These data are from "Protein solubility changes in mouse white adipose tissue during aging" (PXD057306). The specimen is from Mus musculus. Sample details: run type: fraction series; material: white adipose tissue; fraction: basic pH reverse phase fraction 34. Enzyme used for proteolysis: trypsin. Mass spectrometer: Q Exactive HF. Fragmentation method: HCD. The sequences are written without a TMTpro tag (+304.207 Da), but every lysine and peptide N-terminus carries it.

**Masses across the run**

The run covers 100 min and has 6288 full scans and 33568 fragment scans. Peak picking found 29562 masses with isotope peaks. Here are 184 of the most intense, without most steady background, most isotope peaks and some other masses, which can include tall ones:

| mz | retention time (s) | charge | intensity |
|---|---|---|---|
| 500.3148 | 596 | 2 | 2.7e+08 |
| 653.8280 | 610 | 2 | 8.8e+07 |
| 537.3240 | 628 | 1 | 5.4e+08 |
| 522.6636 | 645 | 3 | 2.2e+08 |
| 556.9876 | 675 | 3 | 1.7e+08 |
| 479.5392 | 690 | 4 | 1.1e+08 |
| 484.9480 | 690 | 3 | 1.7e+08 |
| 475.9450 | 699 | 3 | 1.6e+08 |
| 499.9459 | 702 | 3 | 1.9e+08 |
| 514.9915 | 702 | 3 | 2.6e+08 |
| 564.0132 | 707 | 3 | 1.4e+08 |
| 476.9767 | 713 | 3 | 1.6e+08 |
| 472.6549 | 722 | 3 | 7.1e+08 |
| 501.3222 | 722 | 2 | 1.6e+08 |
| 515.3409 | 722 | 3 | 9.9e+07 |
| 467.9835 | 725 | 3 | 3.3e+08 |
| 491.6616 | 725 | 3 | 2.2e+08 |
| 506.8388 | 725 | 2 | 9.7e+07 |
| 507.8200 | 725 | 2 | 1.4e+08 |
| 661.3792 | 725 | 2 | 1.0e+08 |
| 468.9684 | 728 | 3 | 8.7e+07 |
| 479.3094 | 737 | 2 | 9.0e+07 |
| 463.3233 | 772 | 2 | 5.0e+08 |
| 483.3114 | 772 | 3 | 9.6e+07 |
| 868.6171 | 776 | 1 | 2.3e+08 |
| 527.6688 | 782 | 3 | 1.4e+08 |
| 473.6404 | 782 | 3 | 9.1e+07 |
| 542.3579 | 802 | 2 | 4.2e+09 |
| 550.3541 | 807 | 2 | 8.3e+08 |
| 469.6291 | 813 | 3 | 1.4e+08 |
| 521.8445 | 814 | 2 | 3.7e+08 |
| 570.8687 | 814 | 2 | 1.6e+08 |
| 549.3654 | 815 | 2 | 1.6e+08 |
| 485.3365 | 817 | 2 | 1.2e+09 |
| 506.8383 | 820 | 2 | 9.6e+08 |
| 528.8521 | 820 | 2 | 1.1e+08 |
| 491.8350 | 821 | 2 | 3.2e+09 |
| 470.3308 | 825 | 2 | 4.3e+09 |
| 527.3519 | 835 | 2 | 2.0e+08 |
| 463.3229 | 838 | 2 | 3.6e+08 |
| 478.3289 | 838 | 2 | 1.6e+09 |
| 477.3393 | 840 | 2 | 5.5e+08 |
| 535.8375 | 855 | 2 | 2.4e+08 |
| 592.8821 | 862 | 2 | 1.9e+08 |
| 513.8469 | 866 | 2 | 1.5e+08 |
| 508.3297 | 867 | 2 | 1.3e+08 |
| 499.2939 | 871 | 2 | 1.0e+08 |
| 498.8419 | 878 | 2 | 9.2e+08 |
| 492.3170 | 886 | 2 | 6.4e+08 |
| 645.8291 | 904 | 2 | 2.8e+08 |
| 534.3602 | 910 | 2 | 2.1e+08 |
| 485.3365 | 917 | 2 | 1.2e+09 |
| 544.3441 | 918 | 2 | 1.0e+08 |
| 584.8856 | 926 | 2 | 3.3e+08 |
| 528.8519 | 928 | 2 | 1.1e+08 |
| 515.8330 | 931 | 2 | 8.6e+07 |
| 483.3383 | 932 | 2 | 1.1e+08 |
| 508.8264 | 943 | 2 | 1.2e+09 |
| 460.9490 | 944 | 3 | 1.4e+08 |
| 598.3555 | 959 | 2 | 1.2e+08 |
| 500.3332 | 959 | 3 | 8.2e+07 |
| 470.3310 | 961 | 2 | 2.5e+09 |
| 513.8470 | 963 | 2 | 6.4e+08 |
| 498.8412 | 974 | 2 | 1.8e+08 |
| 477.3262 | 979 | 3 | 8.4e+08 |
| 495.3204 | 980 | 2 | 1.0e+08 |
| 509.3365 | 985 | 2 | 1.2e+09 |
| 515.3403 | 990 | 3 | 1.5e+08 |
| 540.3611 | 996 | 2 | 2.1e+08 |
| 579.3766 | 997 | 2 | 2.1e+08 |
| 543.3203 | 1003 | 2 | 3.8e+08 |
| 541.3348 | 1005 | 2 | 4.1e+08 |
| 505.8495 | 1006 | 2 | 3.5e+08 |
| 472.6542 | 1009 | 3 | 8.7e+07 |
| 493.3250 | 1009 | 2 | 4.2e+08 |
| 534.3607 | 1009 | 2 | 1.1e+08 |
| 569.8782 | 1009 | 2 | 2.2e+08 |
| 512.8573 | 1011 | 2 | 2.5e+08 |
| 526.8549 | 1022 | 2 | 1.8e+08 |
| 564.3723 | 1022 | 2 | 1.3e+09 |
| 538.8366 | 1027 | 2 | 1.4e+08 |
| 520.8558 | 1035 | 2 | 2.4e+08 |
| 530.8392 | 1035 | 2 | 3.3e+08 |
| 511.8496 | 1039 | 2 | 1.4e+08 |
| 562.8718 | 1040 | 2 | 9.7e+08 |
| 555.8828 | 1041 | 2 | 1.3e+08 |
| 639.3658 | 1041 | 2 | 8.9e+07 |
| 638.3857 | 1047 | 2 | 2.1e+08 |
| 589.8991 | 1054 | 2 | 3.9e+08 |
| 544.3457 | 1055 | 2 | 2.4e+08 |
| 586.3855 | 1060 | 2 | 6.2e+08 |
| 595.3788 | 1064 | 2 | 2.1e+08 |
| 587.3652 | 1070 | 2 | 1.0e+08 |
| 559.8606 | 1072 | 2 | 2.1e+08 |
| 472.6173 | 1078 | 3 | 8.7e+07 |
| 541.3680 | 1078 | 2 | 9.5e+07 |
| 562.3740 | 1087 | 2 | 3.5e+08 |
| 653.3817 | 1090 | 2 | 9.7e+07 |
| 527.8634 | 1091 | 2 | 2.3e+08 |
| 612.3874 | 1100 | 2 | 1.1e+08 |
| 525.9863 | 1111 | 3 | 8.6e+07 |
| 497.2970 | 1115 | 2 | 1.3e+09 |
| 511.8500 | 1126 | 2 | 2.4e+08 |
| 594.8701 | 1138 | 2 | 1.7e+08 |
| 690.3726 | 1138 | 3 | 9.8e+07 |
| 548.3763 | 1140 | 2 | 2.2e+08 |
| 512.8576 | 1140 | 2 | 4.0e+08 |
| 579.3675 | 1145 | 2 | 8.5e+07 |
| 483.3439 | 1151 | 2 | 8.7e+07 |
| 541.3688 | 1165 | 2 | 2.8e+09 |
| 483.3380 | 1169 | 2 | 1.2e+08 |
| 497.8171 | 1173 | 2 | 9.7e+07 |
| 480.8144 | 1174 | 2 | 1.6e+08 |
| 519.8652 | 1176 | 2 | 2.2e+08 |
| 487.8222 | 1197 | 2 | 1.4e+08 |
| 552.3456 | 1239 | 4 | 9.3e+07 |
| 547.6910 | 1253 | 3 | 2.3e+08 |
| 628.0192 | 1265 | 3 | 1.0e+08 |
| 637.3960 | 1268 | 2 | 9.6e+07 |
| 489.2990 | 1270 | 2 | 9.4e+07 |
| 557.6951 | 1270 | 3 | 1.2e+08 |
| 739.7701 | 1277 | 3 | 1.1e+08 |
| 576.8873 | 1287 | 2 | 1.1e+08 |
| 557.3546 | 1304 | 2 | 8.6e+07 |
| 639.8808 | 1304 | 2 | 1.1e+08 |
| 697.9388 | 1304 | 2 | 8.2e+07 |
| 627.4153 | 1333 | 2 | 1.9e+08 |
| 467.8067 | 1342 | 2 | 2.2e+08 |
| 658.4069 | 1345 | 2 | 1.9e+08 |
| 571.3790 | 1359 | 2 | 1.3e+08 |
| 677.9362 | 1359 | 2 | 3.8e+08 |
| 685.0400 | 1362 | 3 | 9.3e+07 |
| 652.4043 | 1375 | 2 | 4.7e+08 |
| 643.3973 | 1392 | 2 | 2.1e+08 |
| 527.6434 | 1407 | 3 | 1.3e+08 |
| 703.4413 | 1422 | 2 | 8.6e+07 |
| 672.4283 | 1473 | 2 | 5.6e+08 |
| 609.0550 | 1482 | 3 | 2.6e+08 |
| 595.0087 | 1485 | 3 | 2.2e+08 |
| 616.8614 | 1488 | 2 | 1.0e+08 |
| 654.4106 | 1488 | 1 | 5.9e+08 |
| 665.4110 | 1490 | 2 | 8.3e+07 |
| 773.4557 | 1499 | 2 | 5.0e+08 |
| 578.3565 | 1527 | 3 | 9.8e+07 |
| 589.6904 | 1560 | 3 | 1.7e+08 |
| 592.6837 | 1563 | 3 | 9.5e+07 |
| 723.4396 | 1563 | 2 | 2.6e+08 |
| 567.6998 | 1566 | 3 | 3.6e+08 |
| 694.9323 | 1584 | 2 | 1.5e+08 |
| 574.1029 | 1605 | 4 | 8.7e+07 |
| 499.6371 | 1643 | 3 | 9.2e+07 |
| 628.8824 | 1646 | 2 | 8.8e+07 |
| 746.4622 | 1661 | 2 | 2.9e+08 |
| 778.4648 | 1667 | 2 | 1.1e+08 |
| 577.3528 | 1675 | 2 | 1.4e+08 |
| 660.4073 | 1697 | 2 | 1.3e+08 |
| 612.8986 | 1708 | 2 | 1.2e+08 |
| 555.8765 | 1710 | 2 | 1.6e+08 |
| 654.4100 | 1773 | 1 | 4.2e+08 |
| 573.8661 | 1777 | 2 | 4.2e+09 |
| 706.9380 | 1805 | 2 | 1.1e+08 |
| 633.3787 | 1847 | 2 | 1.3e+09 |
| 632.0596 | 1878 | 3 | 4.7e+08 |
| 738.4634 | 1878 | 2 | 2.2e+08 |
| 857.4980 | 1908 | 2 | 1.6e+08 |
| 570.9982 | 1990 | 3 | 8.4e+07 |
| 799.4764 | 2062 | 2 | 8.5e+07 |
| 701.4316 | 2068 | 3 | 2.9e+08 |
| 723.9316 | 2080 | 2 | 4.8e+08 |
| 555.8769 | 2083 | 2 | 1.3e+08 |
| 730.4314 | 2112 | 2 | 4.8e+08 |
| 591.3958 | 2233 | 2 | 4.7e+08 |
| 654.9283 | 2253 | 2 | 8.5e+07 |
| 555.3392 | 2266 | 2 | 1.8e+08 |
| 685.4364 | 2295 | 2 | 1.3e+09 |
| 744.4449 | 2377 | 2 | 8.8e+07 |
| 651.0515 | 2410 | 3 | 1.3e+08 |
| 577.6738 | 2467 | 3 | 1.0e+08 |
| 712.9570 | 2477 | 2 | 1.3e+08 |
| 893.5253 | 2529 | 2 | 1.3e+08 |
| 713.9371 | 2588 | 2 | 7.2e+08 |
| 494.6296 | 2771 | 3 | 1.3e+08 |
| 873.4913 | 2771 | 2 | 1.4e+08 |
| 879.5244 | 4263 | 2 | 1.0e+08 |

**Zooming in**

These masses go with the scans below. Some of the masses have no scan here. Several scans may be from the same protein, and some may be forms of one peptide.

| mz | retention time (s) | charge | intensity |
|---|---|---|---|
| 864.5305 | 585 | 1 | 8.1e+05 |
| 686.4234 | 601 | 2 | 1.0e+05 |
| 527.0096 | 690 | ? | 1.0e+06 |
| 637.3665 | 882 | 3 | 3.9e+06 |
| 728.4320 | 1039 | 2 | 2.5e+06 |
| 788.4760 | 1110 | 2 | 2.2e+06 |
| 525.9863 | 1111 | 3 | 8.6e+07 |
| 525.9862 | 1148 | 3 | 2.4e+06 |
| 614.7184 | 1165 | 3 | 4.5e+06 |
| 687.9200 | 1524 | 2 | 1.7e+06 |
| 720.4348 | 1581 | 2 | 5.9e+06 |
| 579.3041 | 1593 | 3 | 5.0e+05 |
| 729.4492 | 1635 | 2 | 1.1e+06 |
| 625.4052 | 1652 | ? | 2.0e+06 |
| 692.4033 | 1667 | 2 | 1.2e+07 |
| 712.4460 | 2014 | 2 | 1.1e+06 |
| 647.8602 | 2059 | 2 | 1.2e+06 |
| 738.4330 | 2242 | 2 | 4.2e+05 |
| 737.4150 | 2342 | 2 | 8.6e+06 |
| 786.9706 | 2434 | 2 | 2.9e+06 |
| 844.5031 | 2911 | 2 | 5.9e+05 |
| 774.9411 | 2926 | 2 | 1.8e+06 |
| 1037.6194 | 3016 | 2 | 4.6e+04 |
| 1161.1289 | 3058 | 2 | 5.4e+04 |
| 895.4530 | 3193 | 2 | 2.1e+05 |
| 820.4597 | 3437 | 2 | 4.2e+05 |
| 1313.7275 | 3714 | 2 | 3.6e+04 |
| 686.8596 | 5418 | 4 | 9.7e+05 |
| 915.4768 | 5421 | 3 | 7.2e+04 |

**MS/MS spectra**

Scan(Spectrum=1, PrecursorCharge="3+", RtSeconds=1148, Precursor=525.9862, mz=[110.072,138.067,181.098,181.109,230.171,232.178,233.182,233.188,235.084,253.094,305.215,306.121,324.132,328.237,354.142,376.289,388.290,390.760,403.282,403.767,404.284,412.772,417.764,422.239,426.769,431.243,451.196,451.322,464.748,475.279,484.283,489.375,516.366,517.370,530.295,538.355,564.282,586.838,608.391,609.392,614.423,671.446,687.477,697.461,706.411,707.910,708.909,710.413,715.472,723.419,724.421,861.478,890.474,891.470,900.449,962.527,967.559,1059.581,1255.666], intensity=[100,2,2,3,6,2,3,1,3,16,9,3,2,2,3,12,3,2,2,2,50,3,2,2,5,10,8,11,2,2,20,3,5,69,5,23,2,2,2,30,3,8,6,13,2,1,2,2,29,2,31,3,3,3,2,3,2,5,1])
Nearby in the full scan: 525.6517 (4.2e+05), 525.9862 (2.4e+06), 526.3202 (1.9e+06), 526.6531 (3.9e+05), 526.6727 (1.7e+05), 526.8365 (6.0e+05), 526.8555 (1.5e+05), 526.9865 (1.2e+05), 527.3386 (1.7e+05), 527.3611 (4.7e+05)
Fragment assignments: y1 +K = 451.322, y2 +S = 538.355, y3 +A = 609.392, y4 +D = 724.421, y5 +H = 861.478, y5²⁺ = 431.243, y6 +T = 962.527, y7 +P = 1059.581, y7²⁺ = 530.295, y8²⁺ +L = 586.838, b1 +V = 404.284, b2 +L = 517.370, b3 +P = 614.423, b4 +T = 715.472, b5²⁺ +H = 426.769, b6 +D = 967.559, b6²⁺ = 484.283, y4-H2O = 706.411, y5-H2O²⁺ = 422.239, b4-H2O = 697.461, b5-H2O²⁺ = 417.764, b6-H2O²⁺ = 475.279, a1 = 376.289, a2 = 489.375, a4 = 687.477, int(HD) = 253.094, int(HDA) = 324.132, int(THD) = 354.142, int(PTHD) = 451.196, immonium H = 110.072, cleaved tag = 305.215
Peptide candidates:
1. VLPTHDASK, probability 99%
From: Filamin-A (Flna, Q8BTM8)

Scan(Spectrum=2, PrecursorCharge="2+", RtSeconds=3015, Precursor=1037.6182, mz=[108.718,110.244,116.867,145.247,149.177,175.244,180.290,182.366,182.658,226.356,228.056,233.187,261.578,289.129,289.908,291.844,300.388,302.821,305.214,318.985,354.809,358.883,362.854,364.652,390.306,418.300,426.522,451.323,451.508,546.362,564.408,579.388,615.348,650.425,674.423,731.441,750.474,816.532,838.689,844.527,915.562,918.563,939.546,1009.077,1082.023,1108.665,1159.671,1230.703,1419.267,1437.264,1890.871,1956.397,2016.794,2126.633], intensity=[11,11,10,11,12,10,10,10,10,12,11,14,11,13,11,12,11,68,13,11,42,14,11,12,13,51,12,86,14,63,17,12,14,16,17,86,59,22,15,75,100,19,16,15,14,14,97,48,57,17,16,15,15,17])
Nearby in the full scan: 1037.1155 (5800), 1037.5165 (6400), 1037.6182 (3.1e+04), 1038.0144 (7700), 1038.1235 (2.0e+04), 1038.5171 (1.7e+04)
Fragment assignments: y1 +K = 451.323, y2 +L = 564.408, y4 +GE = 750.474, y6 +PA = 918.563, y9 +PSG = 1159.671, y10 +A = 1230.703, b1 +L = 418.300, b2 +Q = 546.362, b3 +Q = 674.423, b4 +G = 731.441, b5 +I = 844.527, b6 +A = 915.562, a1 = 390.306, a5 = 816.532, cleaved tag = 305.214
Peptide candidates:
1. LQQGIAPSGPAGELK, probability 99%
From: Nucleobindin-2 (Nucb2, P81117)

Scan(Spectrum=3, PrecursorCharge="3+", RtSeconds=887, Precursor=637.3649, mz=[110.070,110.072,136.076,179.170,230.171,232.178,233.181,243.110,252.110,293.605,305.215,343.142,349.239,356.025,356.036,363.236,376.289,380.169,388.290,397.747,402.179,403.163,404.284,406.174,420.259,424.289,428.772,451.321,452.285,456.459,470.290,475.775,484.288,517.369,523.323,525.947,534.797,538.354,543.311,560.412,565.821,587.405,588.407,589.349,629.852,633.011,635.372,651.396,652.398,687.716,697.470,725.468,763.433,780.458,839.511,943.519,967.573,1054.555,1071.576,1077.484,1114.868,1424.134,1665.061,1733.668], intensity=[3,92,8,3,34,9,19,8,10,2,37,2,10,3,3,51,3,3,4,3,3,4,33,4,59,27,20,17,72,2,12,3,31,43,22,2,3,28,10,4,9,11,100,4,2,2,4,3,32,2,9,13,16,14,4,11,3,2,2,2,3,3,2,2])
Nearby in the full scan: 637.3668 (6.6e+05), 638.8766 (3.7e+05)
Fragment assignments: y1 +K = 451.321, y2 +S = 538.354, y3 +N = 652.398, y4 +Q = 780.458, y5 +Y = 943.519, y6 +Q = 1071.576, b1 +V = 404.284, b2 +I = 517.369, b3 +A = 588.407, b4 +H = 725.468, b4²⁺ = 363.236, b5 +N = 839.511, b5²⁺ = 420.259, b6 +Q = 967.573, b6²⁺ = 484.288, b7²⁺ +Y = 565.821, b8²⁺ +Q = 629.852, y3-NH3 = 635.372, y4-NH3 = 763.433, y6-NH3 = 1054.555, b6-NH3²⁺ = 475.775, a1 = 376.289, a3 = 560.412, a4 = 697.470, int(NQ) = 243.110, int(HN) = 252.110, int(HNQ) = 380.169, int(NQY) = 406.174, immonium H = 110.072, immonium Y = 136.076, cleaved tag = 305.215
Peptide candidates:
1. VIAHNQYQNSK, probability 99%
From: 5-formyltetrahydrofolate cyclo-ligase (Mthfs, Q9D110)

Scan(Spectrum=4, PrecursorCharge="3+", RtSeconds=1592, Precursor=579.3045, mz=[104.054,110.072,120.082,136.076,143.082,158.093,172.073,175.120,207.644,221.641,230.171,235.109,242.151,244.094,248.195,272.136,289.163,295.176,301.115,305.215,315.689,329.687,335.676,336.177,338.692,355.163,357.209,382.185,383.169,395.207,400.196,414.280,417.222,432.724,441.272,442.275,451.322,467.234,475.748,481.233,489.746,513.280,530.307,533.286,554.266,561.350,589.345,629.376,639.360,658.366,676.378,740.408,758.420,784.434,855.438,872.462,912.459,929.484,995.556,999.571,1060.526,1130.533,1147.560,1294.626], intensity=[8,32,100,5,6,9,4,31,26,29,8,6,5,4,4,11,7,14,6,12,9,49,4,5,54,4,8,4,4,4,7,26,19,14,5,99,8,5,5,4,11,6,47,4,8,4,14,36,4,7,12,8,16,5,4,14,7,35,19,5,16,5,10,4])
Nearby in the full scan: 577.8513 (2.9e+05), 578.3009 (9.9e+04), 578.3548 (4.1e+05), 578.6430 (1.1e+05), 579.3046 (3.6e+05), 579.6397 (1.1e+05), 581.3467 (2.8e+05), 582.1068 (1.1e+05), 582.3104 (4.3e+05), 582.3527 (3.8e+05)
Fragment assignments: y1 +R = 175.120, y2 +N = 289.163, y3 +Q = 417.222, y4 +L = 530.307, y5 +V = 629.376, y6 +E = 758.420, y7 +N = 872.462, y8 +G = 929.484, y9 +M = 1060.526, y10 +S = 1147.560, y11 +F = 1294.626, b1 +H = 442.275, b1²⁺ = 221.641, b2 +F = 589.345, b2²⁺ = 295.176, b3 +S = 676.378, b3²⁺ = 338.692, b5²⁺ +MG = 432.724, b6²⁺ +N = 489.746, b7²⁺ +E = 554.266, y1-NH3 = 158.093, y2-NH3 = 272.136, y3-NH3 = 400.196, y4-NH3 = 513.280, y6-H2O = 740.408, y7-NH3 = 855.438, y8-NH3 = 912.459, y10-NH3 = 1130.533, b3-H2O = 658.366, b3-H2O²⁺ = 329.687, b4-H2O²⁺ = 395.207, b6-NH3²⁺ = 481.233, a1 = 414.280, a2 = 561.350, int(GN) = 172.073, int(FS) = 235.109, int(LQ) = 242.151, int(NE) = 244.094, int(GNE) = 301.115, immonium M = 104.054, immonium H = 110.072, immonium F = 120.082, cleaved tag = 305.215
Peptide candidates:
1. HFSMGNEVLQNR, probability 99%
From: Vacuolar protein sorting-associated protein 16 homolog (Vps16, Q920Q4)

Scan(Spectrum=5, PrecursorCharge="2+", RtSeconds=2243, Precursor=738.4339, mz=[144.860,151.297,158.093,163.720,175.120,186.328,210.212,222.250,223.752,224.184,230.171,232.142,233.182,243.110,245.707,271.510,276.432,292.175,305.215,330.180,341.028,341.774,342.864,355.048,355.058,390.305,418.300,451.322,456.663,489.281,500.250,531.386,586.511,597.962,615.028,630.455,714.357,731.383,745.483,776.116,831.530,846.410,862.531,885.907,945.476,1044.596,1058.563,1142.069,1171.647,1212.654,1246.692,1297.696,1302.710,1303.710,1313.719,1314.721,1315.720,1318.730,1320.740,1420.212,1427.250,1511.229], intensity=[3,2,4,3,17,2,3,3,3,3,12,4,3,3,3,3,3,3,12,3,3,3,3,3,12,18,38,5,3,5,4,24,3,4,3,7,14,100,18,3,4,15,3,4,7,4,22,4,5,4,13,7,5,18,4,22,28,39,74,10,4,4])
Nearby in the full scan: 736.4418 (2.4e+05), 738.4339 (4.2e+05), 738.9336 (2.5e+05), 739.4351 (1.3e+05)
Fragment assignments: y1 +R = 175.120, y2 +G = 232.142, y5 +GLS = 489.281, y7 +NQ = 731.383, y8 +D = 846.410, y9 +V = 945.476, y10 +L = 1058.563, b1 +L = 418.300, b2 +L = 531.386, b3 +V = 630.455, b4 +D = 745.483, b7 +NQG = 1044.596, y1-NH3 = 158.093, y7-NH3 = 714.357, a1 = 390.305, int(NQ) = 243.110, cleaved tag = 305.215
Peptide candidates:
1. LLVDNQGLSGR, probability 99%
From: SAM and SH3 domain-containing protein 1 (Sash1, P59808)

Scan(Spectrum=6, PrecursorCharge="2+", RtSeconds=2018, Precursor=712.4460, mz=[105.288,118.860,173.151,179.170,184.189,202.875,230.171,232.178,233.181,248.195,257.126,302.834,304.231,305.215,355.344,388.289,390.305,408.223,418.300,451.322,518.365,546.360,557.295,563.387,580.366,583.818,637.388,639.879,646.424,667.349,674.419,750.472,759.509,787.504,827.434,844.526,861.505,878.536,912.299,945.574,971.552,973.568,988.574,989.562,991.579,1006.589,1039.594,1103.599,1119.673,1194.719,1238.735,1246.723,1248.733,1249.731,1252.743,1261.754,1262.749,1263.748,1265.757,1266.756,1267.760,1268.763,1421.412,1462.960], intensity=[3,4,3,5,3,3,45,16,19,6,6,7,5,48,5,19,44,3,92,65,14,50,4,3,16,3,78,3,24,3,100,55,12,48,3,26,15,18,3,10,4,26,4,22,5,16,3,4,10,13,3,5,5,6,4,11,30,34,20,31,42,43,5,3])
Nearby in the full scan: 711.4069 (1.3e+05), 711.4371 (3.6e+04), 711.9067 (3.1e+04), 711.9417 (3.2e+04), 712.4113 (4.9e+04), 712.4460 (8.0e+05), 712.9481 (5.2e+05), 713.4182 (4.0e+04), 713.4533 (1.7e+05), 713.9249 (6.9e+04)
Fragment assignments: y1 +K = 451.322, y2 +E = 580.366, y3 +G = 637.388, y4 +L = 750.472, y5 +Q = 878.536, y6 +Q = 1006.589, b1 +L = 418.300, b2 +Q = 546.360, b3 +Q = 674.419, b4 +L = 787.504, b5 +G = 844.526, b6 +E = 973.568, y5-NH3 = 861.505, y6-H2O = 988.574, y6-NH3 = 989.562, a1 = 390.305, a2 = 518.365, a3 = 646.424, a4 = 759.509, a6 = 945.574, int(QQ) = 257.126, cleaved tag = 305.215
Peptide candidates:
1. LQQLGEK, probability 99%
From: Tether containing UBX domain for GLUT4 (Aspscr1, Q8VBT9)

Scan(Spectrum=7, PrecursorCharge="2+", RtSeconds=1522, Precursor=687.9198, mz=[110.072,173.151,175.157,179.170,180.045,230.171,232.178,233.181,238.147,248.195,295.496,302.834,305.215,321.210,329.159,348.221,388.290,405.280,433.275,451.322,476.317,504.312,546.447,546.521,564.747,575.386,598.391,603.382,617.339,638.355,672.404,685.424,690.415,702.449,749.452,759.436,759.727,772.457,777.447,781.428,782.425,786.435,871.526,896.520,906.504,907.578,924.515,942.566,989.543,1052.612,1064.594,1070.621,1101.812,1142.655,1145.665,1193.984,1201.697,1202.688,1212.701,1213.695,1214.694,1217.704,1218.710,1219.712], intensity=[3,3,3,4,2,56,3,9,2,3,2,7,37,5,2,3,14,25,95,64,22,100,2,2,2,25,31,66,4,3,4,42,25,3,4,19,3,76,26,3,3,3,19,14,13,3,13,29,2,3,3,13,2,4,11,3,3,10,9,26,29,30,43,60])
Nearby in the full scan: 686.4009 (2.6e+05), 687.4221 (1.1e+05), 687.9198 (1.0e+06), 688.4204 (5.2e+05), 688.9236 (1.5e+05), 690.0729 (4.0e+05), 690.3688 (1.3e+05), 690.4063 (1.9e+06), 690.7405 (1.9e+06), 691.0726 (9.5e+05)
Fragment assignments: y1 +K = 451.322, y2 +F = 598.391, y3 +S = 685.424, y4 +S = 772.457, y5 +V = 871.526, y6 +A = 942.566, b1 +Q = 433.275, b2 +A = 504.312, b3 +V = 603.382, b4 +S = 690.415, b5 +S = 777.447, b6 +F = 924.515, b4-H2O = 672.404, b5-H2O = 759.436, b6-H2O = 906.504, a1 = 405.280, a2 = 476.317, a3 = 575.386, a5 = 749.452, a6 = 896.520, cleaved tag = 305.215
Peptide candidates:
1. QAVSSFK, probability 99%
From: Dymeclin (Dym, Q8CHY3)

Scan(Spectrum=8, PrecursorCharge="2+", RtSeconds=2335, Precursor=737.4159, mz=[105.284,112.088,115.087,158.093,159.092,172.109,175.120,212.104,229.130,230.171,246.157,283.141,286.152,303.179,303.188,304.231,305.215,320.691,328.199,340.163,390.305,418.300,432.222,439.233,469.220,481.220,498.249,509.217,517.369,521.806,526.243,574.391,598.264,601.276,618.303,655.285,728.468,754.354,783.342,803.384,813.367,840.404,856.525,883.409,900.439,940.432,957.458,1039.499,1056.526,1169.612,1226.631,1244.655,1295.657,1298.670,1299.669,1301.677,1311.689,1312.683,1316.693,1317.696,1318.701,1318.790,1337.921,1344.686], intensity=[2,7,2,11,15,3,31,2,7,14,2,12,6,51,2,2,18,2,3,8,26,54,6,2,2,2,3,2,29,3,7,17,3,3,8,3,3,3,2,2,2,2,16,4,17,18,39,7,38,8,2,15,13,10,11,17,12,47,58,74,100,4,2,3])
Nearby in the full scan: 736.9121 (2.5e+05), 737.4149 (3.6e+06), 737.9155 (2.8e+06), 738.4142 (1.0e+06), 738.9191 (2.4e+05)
Fragment assignments: y1 +R = 175.120, y2 +A = 246.157, y3 +G = 303.179, y4 +E = 432.222, y5 +W = 618.303, y7 +GQ = 803.384, y8 +P = 900.439, y9 +G = 957.458, y10 +V = 1056.526, b1 +L = 418.300, b2 +V = 517.369, b3 +G = 574.391, b5 +PG = 728.468, b6 +Q = 856.525, y1-NH3 = 158.093, y2-NH3 = 229.130, y3-NH3 = 286.152, y5-NH3 = 601.276, y8-NH3 = 883.409, y9-NH3 = 940.432, y10-NH3 = 1039.499, a1 = 390.305, int(GPG) = 212.104, int(PGQ) = 283.141, int(GPGQ) = 340.163, int(PGQW) = 469.220, int(PGQWE) = 598.264, int(PGQWEG) = 655.285, immonium R-NH3 = 112.088, immonium W = 159.092, cleaved tag = 305.215
Peptide candidates:
1. LVGPGQWEGAR, probability 99%
From: Dimethylaniline monooxygenase [N-oxide-forming] 2 (Fmo2, Q8K2I3)

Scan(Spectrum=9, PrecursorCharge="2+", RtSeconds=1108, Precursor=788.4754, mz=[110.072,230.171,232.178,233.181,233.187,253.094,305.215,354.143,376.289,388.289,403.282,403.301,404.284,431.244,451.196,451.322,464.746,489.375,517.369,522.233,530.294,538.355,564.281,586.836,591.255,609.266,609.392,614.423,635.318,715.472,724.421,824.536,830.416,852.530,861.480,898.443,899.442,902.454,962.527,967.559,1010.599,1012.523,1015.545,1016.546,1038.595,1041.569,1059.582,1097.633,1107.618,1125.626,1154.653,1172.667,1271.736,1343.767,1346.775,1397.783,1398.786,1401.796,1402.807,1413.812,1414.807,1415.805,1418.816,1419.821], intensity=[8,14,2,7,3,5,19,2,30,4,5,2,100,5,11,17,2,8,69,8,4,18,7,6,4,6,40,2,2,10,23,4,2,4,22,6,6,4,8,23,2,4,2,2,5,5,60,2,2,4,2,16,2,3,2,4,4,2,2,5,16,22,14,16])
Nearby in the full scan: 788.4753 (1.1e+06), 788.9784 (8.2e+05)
Same neutral mass as scan 1, in a different charge state. The peaks in common include scan 1's y3, y4, y5, y5²⁺, y6, y7, y7²⁺ and y8²⁺.
Fragment assignments: y1 +K = 451.322, y2 +S = 538.355, y3 +A = 609.392, y4 +D = 724.421, y5 +H = 861.480, y5²⁺ = 431.244, y6 +T = 962.527, y7 +P = 1059.582, y7²⁺ = 530.294, y8 +L = 1172.667, y8²⁺ = 586.836, b1 +V = 404.284, b2 +L = 517.369, b3 +P = 614.423, b4 +T = 715.472, b5 +H = 852.530, b6 +D = 967.559, b7 +A = 1038.595, b8 +S = 1125.626, y7-H2O = 1041.569, y8-H2O = 1154.653, b8-H2O = 1107.618, a1 = 376.289, a2 = 489.375, a5 = 824.536, a7 = 1010.599, a8 = 1097.633, int(HD) = 253.094, int(THD) = 354.143, int(PTHD) = 451.196, int(PTHDA) = 522.233, int(PTHDAS) = 609.266, immonium H = 110.072, cleaved tag = 305.215
Peptide candidates:
1. VLPTHDASK, probability 99%
From: Filamin-A (Flna, Q8BTM8)

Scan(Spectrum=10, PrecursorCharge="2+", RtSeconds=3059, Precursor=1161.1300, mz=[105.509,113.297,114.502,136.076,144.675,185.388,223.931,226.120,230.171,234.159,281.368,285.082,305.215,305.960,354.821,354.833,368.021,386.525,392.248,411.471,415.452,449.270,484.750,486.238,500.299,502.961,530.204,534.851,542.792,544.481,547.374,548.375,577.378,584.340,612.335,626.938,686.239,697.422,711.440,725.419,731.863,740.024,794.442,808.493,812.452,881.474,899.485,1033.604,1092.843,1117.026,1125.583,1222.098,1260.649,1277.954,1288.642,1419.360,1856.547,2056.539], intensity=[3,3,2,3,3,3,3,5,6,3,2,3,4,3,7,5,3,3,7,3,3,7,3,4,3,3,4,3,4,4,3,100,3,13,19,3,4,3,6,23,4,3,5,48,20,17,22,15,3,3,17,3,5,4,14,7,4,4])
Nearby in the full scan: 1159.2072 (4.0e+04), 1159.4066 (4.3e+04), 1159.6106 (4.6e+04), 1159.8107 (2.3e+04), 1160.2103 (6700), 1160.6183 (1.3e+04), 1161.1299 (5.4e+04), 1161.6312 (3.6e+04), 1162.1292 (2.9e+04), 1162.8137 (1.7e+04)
Fragment assignments: y2 +PK = 548.375, y3 +Y = 711.440, y4 +P = 808.493, y6 +PQ = 1033.604, b1 +S = 392.248, b2 +G = 449.270, b3 +Y = 612.335, b4 +L = 725.419, b5 +S = 812.452, b6 +S = 899.485, b8 +PE = 1125.583, b9 +Y = 1288.642, b5-H2O = 794.442, b6-H2O = 881.474, a3 = 584.340, a4 = 697.422, a9 = 1260.649, int(PQ) = 226.120, int(YPQP) = 486.238, immonium Y = 136.076, cleaved tag = 305.215
Peptide candidates:
1. SGYLSSPEYPQPYPK, probability 99%
From: Mannan-binding lectin serine protease 2 (Masp2, Q91WP0)

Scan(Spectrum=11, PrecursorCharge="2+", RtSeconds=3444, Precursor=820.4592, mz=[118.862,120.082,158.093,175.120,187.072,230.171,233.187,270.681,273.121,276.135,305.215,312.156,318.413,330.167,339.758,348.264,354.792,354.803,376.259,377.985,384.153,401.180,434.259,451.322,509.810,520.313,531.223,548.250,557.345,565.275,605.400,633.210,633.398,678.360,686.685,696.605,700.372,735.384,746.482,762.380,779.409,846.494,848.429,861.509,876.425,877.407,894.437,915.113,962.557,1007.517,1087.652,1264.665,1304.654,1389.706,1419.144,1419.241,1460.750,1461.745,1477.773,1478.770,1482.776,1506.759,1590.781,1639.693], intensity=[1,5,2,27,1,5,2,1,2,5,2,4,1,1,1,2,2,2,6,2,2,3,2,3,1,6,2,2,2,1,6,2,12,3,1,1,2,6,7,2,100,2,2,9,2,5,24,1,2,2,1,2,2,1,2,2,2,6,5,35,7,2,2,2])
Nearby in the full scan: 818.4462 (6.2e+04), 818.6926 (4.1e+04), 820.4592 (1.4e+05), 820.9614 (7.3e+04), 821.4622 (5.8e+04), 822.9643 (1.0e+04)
Fragment assignments: y1 +R = 175.120, y4 +FQD = 565.275, y5 +L = 678.360, y6 +T = 779.409, y7 +D = 894.437, y8 +I = 1007.517, y11 +SGI = 1264.665, b1 +A = 376.259, b3 +SG = 520.313, b4 +I = 633.398, b5 +I = 746.482, b6 +D = 861.509, b7 +T = 962.557, y1-NH3 = 158.093, y2-NH3 = 273.121, y3-NH3 = 401.180, y4-NH3 = 548.250, y6-NH3 = 762.380, y7-H2O = 876.425, y7-NH3 = 877.407, a1 = 348.264, a4 = 605.400, int(FQ) = 276.135, int(IDT-H2O) = 312.156, int(IDT) = 330.167, immonium F = 120.082, cleaved tag = 305.215
Peptide candidates:
1. ASGIIDTLFQDR, probability 99%
From: Clusterin (Clu, Q06890)

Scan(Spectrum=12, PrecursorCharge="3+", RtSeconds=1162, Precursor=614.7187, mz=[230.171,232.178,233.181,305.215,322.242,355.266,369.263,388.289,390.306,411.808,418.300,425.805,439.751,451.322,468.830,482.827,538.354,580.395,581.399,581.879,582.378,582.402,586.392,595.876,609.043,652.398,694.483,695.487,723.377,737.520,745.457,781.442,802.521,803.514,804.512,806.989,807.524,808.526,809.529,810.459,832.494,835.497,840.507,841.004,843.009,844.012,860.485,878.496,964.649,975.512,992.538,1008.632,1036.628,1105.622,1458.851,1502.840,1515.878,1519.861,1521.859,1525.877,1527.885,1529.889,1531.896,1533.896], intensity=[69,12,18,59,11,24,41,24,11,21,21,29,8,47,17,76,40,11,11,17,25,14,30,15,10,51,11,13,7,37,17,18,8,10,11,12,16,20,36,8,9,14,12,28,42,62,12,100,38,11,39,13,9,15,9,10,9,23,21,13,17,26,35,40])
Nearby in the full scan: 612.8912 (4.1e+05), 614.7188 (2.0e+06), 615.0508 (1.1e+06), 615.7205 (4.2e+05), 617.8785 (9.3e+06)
Fragment assignments: y1 +K = 451.322, y2 +S = 538.354, y3 +N = 652.398, y4 +E = 781.442, y5 +P = 878.496, y5²⁺ = 439.751, y6 +N = 992.538, y7 +I = 1105.622, b1 +K = 737.520, b1²⁺ = 369.263, b2²⁺ +I = 425.805, b3 +N = 964.649, b3²⁺ = 482.827, b5²⁺ +PE = 595.876, y5-H2O = 860.485, y6-NH3 = 975.512, prec-NH3³⁺ = 609.043, cleaved tag = 305.215
Peptide candidates:
1. KINPENSK, probability 99%
From: Nuclear migration protein nudC (Nudc, O35685)

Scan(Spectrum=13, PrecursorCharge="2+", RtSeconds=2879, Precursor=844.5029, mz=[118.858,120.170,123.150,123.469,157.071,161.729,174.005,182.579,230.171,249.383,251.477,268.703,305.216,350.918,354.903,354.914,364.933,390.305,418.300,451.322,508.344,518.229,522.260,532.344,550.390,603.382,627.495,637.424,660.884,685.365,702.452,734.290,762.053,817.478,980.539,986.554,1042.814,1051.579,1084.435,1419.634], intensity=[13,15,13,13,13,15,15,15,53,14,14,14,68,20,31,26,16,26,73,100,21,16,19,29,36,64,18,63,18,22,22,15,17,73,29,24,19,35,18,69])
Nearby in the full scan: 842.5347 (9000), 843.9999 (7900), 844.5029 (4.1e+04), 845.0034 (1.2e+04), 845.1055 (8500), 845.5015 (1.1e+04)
Fragment assignments: y1 +K = 451.322, y2 +V = 550.390, y3 +S = 637.424, y6 +DYA = 986.554, b1 +I = 418.300, b2 +N = 532.344, b3 +A = 603.382, b4 +V = 702.452, b5 +D = 817.478, b6 +Y = 980.539, b7 +A = 1051.579, a1 = 390.305, cleaved tag = 305.216
Peptide candidates:
1. INAVDYASVK, probability 99%
From: Putative protein-lysine deacylase ABHD14B (Abhd14b, Q8VCR7)

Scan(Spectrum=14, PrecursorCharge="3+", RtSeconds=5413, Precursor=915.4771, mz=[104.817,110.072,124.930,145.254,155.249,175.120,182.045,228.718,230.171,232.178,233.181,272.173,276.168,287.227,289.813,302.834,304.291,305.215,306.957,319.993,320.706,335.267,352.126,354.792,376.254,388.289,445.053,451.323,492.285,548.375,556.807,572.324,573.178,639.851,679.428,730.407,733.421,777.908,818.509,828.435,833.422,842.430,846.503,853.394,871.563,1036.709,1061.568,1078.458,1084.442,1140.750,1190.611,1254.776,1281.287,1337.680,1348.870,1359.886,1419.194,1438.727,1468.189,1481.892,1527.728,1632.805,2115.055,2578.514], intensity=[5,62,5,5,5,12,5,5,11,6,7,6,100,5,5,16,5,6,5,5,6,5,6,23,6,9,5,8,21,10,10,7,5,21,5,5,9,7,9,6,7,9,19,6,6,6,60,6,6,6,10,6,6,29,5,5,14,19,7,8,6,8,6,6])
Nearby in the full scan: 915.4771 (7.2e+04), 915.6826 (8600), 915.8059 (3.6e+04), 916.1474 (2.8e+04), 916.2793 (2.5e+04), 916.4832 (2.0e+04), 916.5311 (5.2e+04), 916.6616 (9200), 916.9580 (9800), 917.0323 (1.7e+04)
Fragment assignments: y1 +R = 175.120, y2 +T = 276.168, y9 = 1061.568, y10 +E = 1190.611, y11 +F = 1337.680, y12 +T = 1438.727, y14 +GH = 1632.805, b5 = 733.421, b6 +L = 846.503, b7²⁺ +H = 492.285, b8²⁺ +E = 556.807, b12²⁺ = 777.908, b13²⁺ +E = 842.430, b13-H2O²⁺ = 833.422, a6 = 818.509, immonium H = 110.072, cleaved tag = 305.215
Peptide candidates:
1. VSGQGLHEGHTFEPAEFIIDTR, probability 90%
From: Filamin-A (Flna, Q8BTM8)

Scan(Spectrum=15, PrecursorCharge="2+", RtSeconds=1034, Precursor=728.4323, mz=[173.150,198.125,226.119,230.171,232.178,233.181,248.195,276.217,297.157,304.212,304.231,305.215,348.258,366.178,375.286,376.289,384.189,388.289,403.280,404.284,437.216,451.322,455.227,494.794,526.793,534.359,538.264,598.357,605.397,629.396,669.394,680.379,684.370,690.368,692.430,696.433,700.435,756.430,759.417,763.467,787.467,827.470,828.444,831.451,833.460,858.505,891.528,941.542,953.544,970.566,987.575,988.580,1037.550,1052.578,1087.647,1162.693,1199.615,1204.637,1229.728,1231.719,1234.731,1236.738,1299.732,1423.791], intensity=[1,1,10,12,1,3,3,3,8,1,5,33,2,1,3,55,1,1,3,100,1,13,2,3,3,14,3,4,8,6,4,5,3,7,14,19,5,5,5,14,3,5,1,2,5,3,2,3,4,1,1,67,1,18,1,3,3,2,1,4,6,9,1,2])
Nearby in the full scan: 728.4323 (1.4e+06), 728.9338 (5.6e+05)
Fragment assignments: y1 +K = 451.322, y2 +M[Oxidation] = 598.357, y3 +A = 669.394, y4 +S = 756.430, y5 +A = 827.470, y7 +PQ = 1052.578, y7²⁺ = 526.793, b1 +V = 404.284, b3 +PQ = 629.396, b4 +A = 700.435, b5 +S = 787.467, b6 +A = 858.505, y2-CH4SO = 534.359, y3-CH4SO = 605.397, y4-CH4SO = 692.430, y5-CH4SO = 763.467, y6-CH4SO = 891.528, y7-CH4SO = 988.580, y7-CH4SO²⁺ = 494.794, b7-CH4SO = 941.542, a1 = 376.289, prec-CH4SO²⁺ = 696.433, int(PQ-CO) = 198.125, int(PQ) = 226.119, int(PQA) = 297.157, int(PQAS) = 384.189, int(PQASA) = 455.227, cleaved tag = 305.215
Peptide candidates:
1. VPQASAM[Oxidation]K, probability 99%
From: Putative adenosylhomocysteinase 3 (Ahcyl2, Q68FL4)

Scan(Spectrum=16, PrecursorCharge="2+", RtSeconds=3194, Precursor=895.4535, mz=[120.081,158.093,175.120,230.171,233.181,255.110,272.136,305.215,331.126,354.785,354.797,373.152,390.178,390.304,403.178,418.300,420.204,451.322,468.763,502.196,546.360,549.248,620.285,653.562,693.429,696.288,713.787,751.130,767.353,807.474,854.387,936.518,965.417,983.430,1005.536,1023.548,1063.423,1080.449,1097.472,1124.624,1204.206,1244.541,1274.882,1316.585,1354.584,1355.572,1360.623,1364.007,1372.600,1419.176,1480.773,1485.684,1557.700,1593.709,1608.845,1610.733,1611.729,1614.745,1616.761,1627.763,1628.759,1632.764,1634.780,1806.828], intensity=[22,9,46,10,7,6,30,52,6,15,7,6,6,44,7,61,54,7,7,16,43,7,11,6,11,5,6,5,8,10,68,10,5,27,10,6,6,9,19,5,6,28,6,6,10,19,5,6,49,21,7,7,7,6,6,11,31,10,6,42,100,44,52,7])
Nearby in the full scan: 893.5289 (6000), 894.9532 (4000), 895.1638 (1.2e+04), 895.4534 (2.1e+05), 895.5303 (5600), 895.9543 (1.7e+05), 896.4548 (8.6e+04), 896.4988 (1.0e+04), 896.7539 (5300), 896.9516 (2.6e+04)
Fragment assignments: y1 +R = 175.120, y3 +MN = 420.204, y4 +E = 549.248, y5 +A = 620.285, y6 +F = 767.353, y7 +S = 854.387, y8 +E = 983.430, y9 +N = 1097.472, y10 +F = 1244.541, y11 +Q = 1372.600, b1 +I = 418.300, b2 +Q = 546.360, b3 +F = 693.429, b4 +N = 807.474, b5 +E = 936.518, b6 +S = 1023.548, y1-NH3 = 158.093, y2-NH3 = 272.136, y3-NH3 = 403.178, y8-H2O = 965.417, y9-NH3 = 1080.449, y11-H2O = 1354.584, y11-NH3 = 1355.572, b6-H2O = 1005.536, a1 = 390.304, int(NES) = 331.126, int(QFN) = 390.178, immonium F = 120.081, cleaved tag = 305.215
Peptide candidates:
1. IQFNESFAEMNR, probability 99%
From: Cytochrome c oxidase subunit 4 isoform 1, mitochondrial (Cox4i1, P19783)

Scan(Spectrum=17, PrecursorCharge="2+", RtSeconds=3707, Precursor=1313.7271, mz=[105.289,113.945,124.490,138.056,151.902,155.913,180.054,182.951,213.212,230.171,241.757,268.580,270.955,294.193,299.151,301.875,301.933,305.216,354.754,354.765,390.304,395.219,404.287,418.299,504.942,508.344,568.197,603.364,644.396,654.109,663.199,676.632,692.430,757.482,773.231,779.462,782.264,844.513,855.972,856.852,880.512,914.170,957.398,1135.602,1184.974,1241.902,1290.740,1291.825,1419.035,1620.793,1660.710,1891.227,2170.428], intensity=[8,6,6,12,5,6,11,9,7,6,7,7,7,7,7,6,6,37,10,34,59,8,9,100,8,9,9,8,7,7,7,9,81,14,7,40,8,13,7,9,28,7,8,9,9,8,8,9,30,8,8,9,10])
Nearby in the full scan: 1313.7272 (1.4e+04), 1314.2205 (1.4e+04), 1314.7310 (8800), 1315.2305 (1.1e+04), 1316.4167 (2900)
Fragment assignments: y2 +GK = 508.344, y4 +PS = 692.430, y5 +S = 779.462, y6 +T = 880.512, b1 +I = 418.299, b3 +PE = 644.396, b4 +I = 757.482, b5 +S = 844.513, a1 = 390.304, cleaved tag = 305.216
Peptide candidates:
1. IPEISIQDM[Oxidation]TAQVTSPSGK, probability 90%
From: Filamin-A (Flna, Q8BTM8)

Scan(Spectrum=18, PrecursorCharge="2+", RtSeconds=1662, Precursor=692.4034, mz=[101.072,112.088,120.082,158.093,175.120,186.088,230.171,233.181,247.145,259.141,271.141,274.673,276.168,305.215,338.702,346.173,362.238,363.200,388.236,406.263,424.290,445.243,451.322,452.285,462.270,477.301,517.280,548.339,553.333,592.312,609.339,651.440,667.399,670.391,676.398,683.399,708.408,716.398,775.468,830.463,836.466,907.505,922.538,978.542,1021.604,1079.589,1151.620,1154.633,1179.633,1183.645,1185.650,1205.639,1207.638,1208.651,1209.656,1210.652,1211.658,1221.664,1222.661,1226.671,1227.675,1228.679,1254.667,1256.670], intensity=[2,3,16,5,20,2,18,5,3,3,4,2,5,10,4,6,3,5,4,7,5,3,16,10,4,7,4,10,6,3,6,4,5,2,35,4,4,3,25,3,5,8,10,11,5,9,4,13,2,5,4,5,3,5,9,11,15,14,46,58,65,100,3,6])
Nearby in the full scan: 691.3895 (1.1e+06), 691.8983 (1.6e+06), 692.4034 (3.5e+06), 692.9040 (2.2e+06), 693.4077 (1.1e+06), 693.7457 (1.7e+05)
Fragment assignments: y1 +R = 175.120, y2 +T = 276.168, y3 +S = 363.200, y4 +V = 462.270, y5 +F = 609.339, y6 +V = 708.408, y7 +Q = 836.466, y8 +A = 907.505, y9 +A = 978.542, b1 +T = 406.263, b2 +A = 477.301, b3 +A = 548.339, b4 +Q = 676.398, b5 +V = 775.468, b6 +F = 922.538, b7 +V = 1021.604, y1-NH3 = 158.093, y2-NH3 = 259.141, y3-NH3 = 346.173, y4-NH3 = 445.243, y5-NH3 = 592.312, prec-H2O²⁺ = 683.399, int(AAQ) = 271.141, immonium Q = 101.072, immonium R-NH3 = 112.088, immonium F = 120.082, cleaved tag = 305.215
Peptide candidates:
1. TAAQVFVSTR, probability 99%
From: Dimethylaniline monooxygenase [N-oxide-forming] 2 (Fmo2, Q8K2I3)

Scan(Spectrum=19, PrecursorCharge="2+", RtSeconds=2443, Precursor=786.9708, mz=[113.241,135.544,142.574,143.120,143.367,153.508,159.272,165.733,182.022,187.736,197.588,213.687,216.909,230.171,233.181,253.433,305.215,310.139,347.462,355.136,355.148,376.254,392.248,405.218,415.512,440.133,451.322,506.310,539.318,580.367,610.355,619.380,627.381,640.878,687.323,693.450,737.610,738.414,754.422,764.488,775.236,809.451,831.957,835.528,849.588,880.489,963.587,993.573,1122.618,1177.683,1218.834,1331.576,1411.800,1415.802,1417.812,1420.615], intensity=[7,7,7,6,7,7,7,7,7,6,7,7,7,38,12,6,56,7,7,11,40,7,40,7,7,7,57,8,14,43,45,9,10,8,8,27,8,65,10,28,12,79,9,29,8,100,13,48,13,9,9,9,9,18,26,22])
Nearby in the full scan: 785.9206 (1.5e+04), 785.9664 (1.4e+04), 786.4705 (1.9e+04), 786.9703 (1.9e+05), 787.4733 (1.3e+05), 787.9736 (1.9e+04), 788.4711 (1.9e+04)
Fragment assignments: y1 +K = 451.322, y2 +E = 580.367, y3 +I = 693.450, y4 +A = 764.488, y5 +A = 835.528, y6 +Q = 963.587, b1 +S = 392.248, b2 +F = 539.318, b3 +A = 610.355, b4 +Q = 738.414, b5 +A = 809.451, b6 +A = 880.489, b7 +I = 993.573, b8 +E = 1122.618, cleaved tag = 305.215
Peptide candidates:
1. SFAQAAIEK, probability 99%
From: Isoleucine--tRNA ligase, mitochondrial (Iars2, Q8BIJ6)

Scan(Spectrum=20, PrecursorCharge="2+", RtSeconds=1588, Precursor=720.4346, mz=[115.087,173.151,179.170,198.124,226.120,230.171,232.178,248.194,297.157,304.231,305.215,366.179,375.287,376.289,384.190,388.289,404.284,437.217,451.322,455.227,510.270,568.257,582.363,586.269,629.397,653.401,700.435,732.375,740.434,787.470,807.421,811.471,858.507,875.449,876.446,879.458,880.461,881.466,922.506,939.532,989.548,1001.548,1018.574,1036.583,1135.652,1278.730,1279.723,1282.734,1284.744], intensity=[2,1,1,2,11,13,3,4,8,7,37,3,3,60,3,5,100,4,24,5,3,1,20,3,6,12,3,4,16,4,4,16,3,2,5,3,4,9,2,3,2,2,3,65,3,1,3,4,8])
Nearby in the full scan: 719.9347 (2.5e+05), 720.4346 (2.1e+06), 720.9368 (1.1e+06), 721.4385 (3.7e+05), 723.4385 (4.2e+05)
Compared with scan 15, this peptide measures about 16.00 Da lighter. The peaks in common include that scan's b1, b3, b4, b5, b6 and y1. Shifted by that mass: that scan's y2 to 582.363, y3 to 653.401, y4 to 740.434, y5 to 811.471, y7 to 1036.583.
Fragment assignments: y1 +K = 451.322, y2 +M = 582.363, y3 +A = 653.401, y4 +S = 740.434, y5 +A = 811.471, y6 +Q = 939.532, y7 +P = 1036.583, b1 +V = 404.284, b3 +PQ = 629.397, b4 +A = 700.435, b5 +S = 787.470, b6 +A = 858.507, b7 +M = 989.548, y6-NH3 = 922.506, y7-H2O = 1018.574, a1 = 376.289, int(PQ-CO) = 198.124, int(PQ) = 226.120, int(PQA) = 297.157, int(PQAS) = 384.190, int(PQASA) = 455.227, int(PQASAM) = 586.269, cleaved tag = 305.215
Peptide candidates:
1. VPQASAMK, probability 99%
From: Putative adenosylhomocysteinase 3 (Ahcyl2, Q68FL4)

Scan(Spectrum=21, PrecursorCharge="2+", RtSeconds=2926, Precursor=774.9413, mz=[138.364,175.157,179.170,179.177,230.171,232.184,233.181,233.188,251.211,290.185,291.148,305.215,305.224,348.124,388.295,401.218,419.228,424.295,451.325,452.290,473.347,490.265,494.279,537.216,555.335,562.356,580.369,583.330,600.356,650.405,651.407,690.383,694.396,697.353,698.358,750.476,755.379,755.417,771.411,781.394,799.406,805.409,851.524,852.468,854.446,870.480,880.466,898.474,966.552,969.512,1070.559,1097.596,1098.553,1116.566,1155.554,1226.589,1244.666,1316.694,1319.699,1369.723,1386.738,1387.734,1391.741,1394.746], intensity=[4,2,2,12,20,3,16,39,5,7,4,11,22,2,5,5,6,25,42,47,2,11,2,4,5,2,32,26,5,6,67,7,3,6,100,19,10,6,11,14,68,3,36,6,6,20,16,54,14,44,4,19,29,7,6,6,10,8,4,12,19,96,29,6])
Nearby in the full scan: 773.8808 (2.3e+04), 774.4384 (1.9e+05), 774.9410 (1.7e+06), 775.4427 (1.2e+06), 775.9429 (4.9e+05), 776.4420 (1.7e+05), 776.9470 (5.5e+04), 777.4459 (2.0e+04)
Fragment assignments: y1 +K = 451.325, y2 +E = 580.369, y3 +A = 651.407, y4 +V = 750.476, y5 +T = 851.524, y6 +D = 966.552, y7 +M = 1097.596, b1 +F = 452.290, b2 +M = 583.330, b3 +D = 698.358, b4 +T = 799.406, b5 +V = 898.474, b6 +A = 969.512, b7 +E = 1098.553, y2-H2O = 562.356, b4-H2O = 781.394, b5-H2O = 880.466, a1 = 424.295, a2 = 555.335, a4 = 771.411, a5 = 870.480, a7 = 1070.559, int(MDT) = 348.124
Peptide candidates:
1. FMDTVAEK, probability 99%
From: Clusterin (Clu, Q06890)

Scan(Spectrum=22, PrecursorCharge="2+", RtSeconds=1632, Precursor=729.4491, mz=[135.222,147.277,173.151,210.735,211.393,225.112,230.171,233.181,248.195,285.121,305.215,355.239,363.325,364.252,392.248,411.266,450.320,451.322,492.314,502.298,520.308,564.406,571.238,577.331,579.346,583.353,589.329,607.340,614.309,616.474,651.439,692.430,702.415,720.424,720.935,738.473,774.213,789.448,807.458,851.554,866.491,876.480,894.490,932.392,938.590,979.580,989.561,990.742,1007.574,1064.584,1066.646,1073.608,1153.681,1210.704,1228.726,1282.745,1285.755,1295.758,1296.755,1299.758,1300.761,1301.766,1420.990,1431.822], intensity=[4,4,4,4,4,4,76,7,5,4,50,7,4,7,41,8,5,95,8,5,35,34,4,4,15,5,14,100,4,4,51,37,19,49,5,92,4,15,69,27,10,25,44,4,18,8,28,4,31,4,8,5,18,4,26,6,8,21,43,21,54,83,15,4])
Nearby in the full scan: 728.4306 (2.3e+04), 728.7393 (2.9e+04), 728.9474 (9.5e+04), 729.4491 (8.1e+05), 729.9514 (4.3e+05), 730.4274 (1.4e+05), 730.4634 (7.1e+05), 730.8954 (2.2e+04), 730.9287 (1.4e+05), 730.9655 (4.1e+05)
Fragment assignments: y1 +K = 451.322, y2 +L = 564.406, y3 +S = 651.439, y4 +S = 738.473, y5 +I = 851.554, y6 +S = 938.590, y7 +Q = 1066.646, b1 +S = 392.248, b2 +Q = 520.308, b3 +S = 607.340, b4 +I = 720.424, b5 +S = 807.458, b6 +S = 894.490, b7 +L = 1007.574, b2-H2O = 502.298, b3-H2O = 589.329, b4-H2O = 702.415, b5-H2O = 789.448, b6-H2O = 876.480, b7-H2O = 989.561, a1 = 364.252, a2 = 492.314, a3 = 579.346, a4 = 692.430, a6 = 866.491, a7 = 979.580, prec-NH3²⁺ = 720.935, cleaved tag = 305.215
Peptide candidates:
1. SQSISSLK, probability 99%
From: 6-phosphofructo-2-kinase/fructose-2,6-bisphosphatase 1 (Pfkfb1, P70266)

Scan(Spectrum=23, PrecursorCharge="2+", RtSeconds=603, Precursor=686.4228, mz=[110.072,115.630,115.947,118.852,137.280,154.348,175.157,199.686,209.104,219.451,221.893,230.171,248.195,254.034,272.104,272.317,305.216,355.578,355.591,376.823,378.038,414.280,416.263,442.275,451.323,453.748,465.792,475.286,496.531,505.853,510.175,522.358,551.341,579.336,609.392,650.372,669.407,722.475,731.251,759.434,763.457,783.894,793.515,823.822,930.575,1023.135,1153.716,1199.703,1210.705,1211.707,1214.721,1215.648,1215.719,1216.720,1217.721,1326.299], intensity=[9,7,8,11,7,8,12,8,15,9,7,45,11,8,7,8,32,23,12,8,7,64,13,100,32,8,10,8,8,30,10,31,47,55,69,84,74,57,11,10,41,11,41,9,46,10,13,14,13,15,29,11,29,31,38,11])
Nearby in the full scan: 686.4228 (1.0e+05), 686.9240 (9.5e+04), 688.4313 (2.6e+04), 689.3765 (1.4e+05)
Fragment assignments: y1 +K = 451.323, y2 +A = 522.358, y3 +S = 609.392, y4 +I = 722.475, y5 +A = 793.515, y6 +H = 930.575, y6²⁺ = 465.792, b1 +H = 442.275, b2 +H = 579.336, b3 +A = 650.372, b4 +I = 763.457, a1 = 414.280, a2 = 551.341, int(HA) = 209.104, immonium H = 110.072, cleaved tag = 305.216
Peptide candidates:
1. HHAISAK, probability 99%
From: Calnexin (Canx, P35564)

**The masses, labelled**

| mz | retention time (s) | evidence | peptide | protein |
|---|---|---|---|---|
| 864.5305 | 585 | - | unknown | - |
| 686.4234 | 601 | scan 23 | HHAISAK | Canx |
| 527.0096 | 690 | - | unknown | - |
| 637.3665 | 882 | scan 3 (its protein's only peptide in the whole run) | VIAHNQYQNSK | Mthfs (rests on one peptide) |
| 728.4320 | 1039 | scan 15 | VPQASAM[Oxidation]K | Ahcyl2 |
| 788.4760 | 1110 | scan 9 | VLPTHDASK | Flna |
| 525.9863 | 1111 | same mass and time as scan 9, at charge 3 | VLPTHDASK | Flna |
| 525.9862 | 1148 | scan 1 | VLPTHDASK | Flna |
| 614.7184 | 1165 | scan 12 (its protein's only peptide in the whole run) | KINPENSK | Nudc (rests on one peptide) |
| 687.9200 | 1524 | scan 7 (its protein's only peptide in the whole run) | QAVSSFK | Dym (rests on one peptide) |
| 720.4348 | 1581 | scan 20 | VPQASAMK | Ahcyl2 |
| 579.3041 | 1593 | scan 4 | HFSMGNEVLQNR | Vps16 |
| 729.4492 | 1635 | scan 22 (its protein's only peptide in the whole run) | SQSISSLK | Pfkfb1 (rests on one peptide) |
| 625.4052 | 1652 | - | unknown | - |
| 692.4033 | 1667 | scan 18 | TAAQVFVSTR | Fmo2 |
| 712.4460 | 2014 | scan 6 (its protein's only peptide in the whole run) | LQQLGEK | Aspscr1 (rests on one peptide) |
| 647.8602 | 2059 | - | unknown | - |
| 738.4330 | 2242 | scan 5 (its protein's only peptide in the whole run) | LLVDNQGLSGR | Sash1 (rests on one peptide) |
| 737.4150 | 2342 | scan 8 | LVGPGQWEGAR | Fmo2 |
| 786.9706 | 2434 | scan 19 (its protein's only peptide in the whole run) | SFAQAAIEK | Iars2 (rests on one peptide) |
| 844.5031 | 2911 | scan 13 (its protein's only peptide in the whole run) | INAVDYASVK | Abhd14b (rests on one peptide) |
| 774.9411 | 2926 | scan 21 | FMDTVAEK | Clu |
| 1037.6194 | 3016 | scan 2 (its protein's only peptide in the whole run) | LQQGIAPSGPAGELK | Nucb2 (rests on one peptide) |
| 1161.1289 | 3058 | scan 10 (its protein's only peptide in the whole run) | SGYLSSPEYPQPYPK | Masp2 (rests on one peptide) |
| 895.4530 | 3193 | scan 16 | IQFNESFAEMNR | Cox4i1 |
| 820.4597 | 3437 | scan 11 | ASGIIDTLFQDR | Clu |
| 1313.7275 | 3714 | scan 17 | IPEISIQDM[Oxidation]TAQVTSPSGK | Flna |
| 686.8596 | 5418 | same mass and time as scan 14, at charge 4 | VSGQGLHEGHTFEPAEFIIDTR | Flna |
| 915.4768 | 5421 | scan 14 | VSGQGLHEGHTFEPAEFIIDTR | Flna |

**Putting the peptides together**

- Scans 1, 9, 14 and 17: 3 peptides of Filamin-A (Flna, Q8BTM8). These scans cover residues 1539-1547, 2052-2073 and 2166-2184 of its 2647 residues.
- Scans 8 and 18: 2 peptides of Dimethylaniline monooxygenase [N-oxide-forming] 2 (Fmo2, Q8K2I3). These scans cover residues 206-215 and 475-485 of its 535 residues.
- Scans 11 and 21: 2 peptides of Clusterin (Clu, Q06890). These scans cover residues 182-193 and 429-436 of its 448 residues.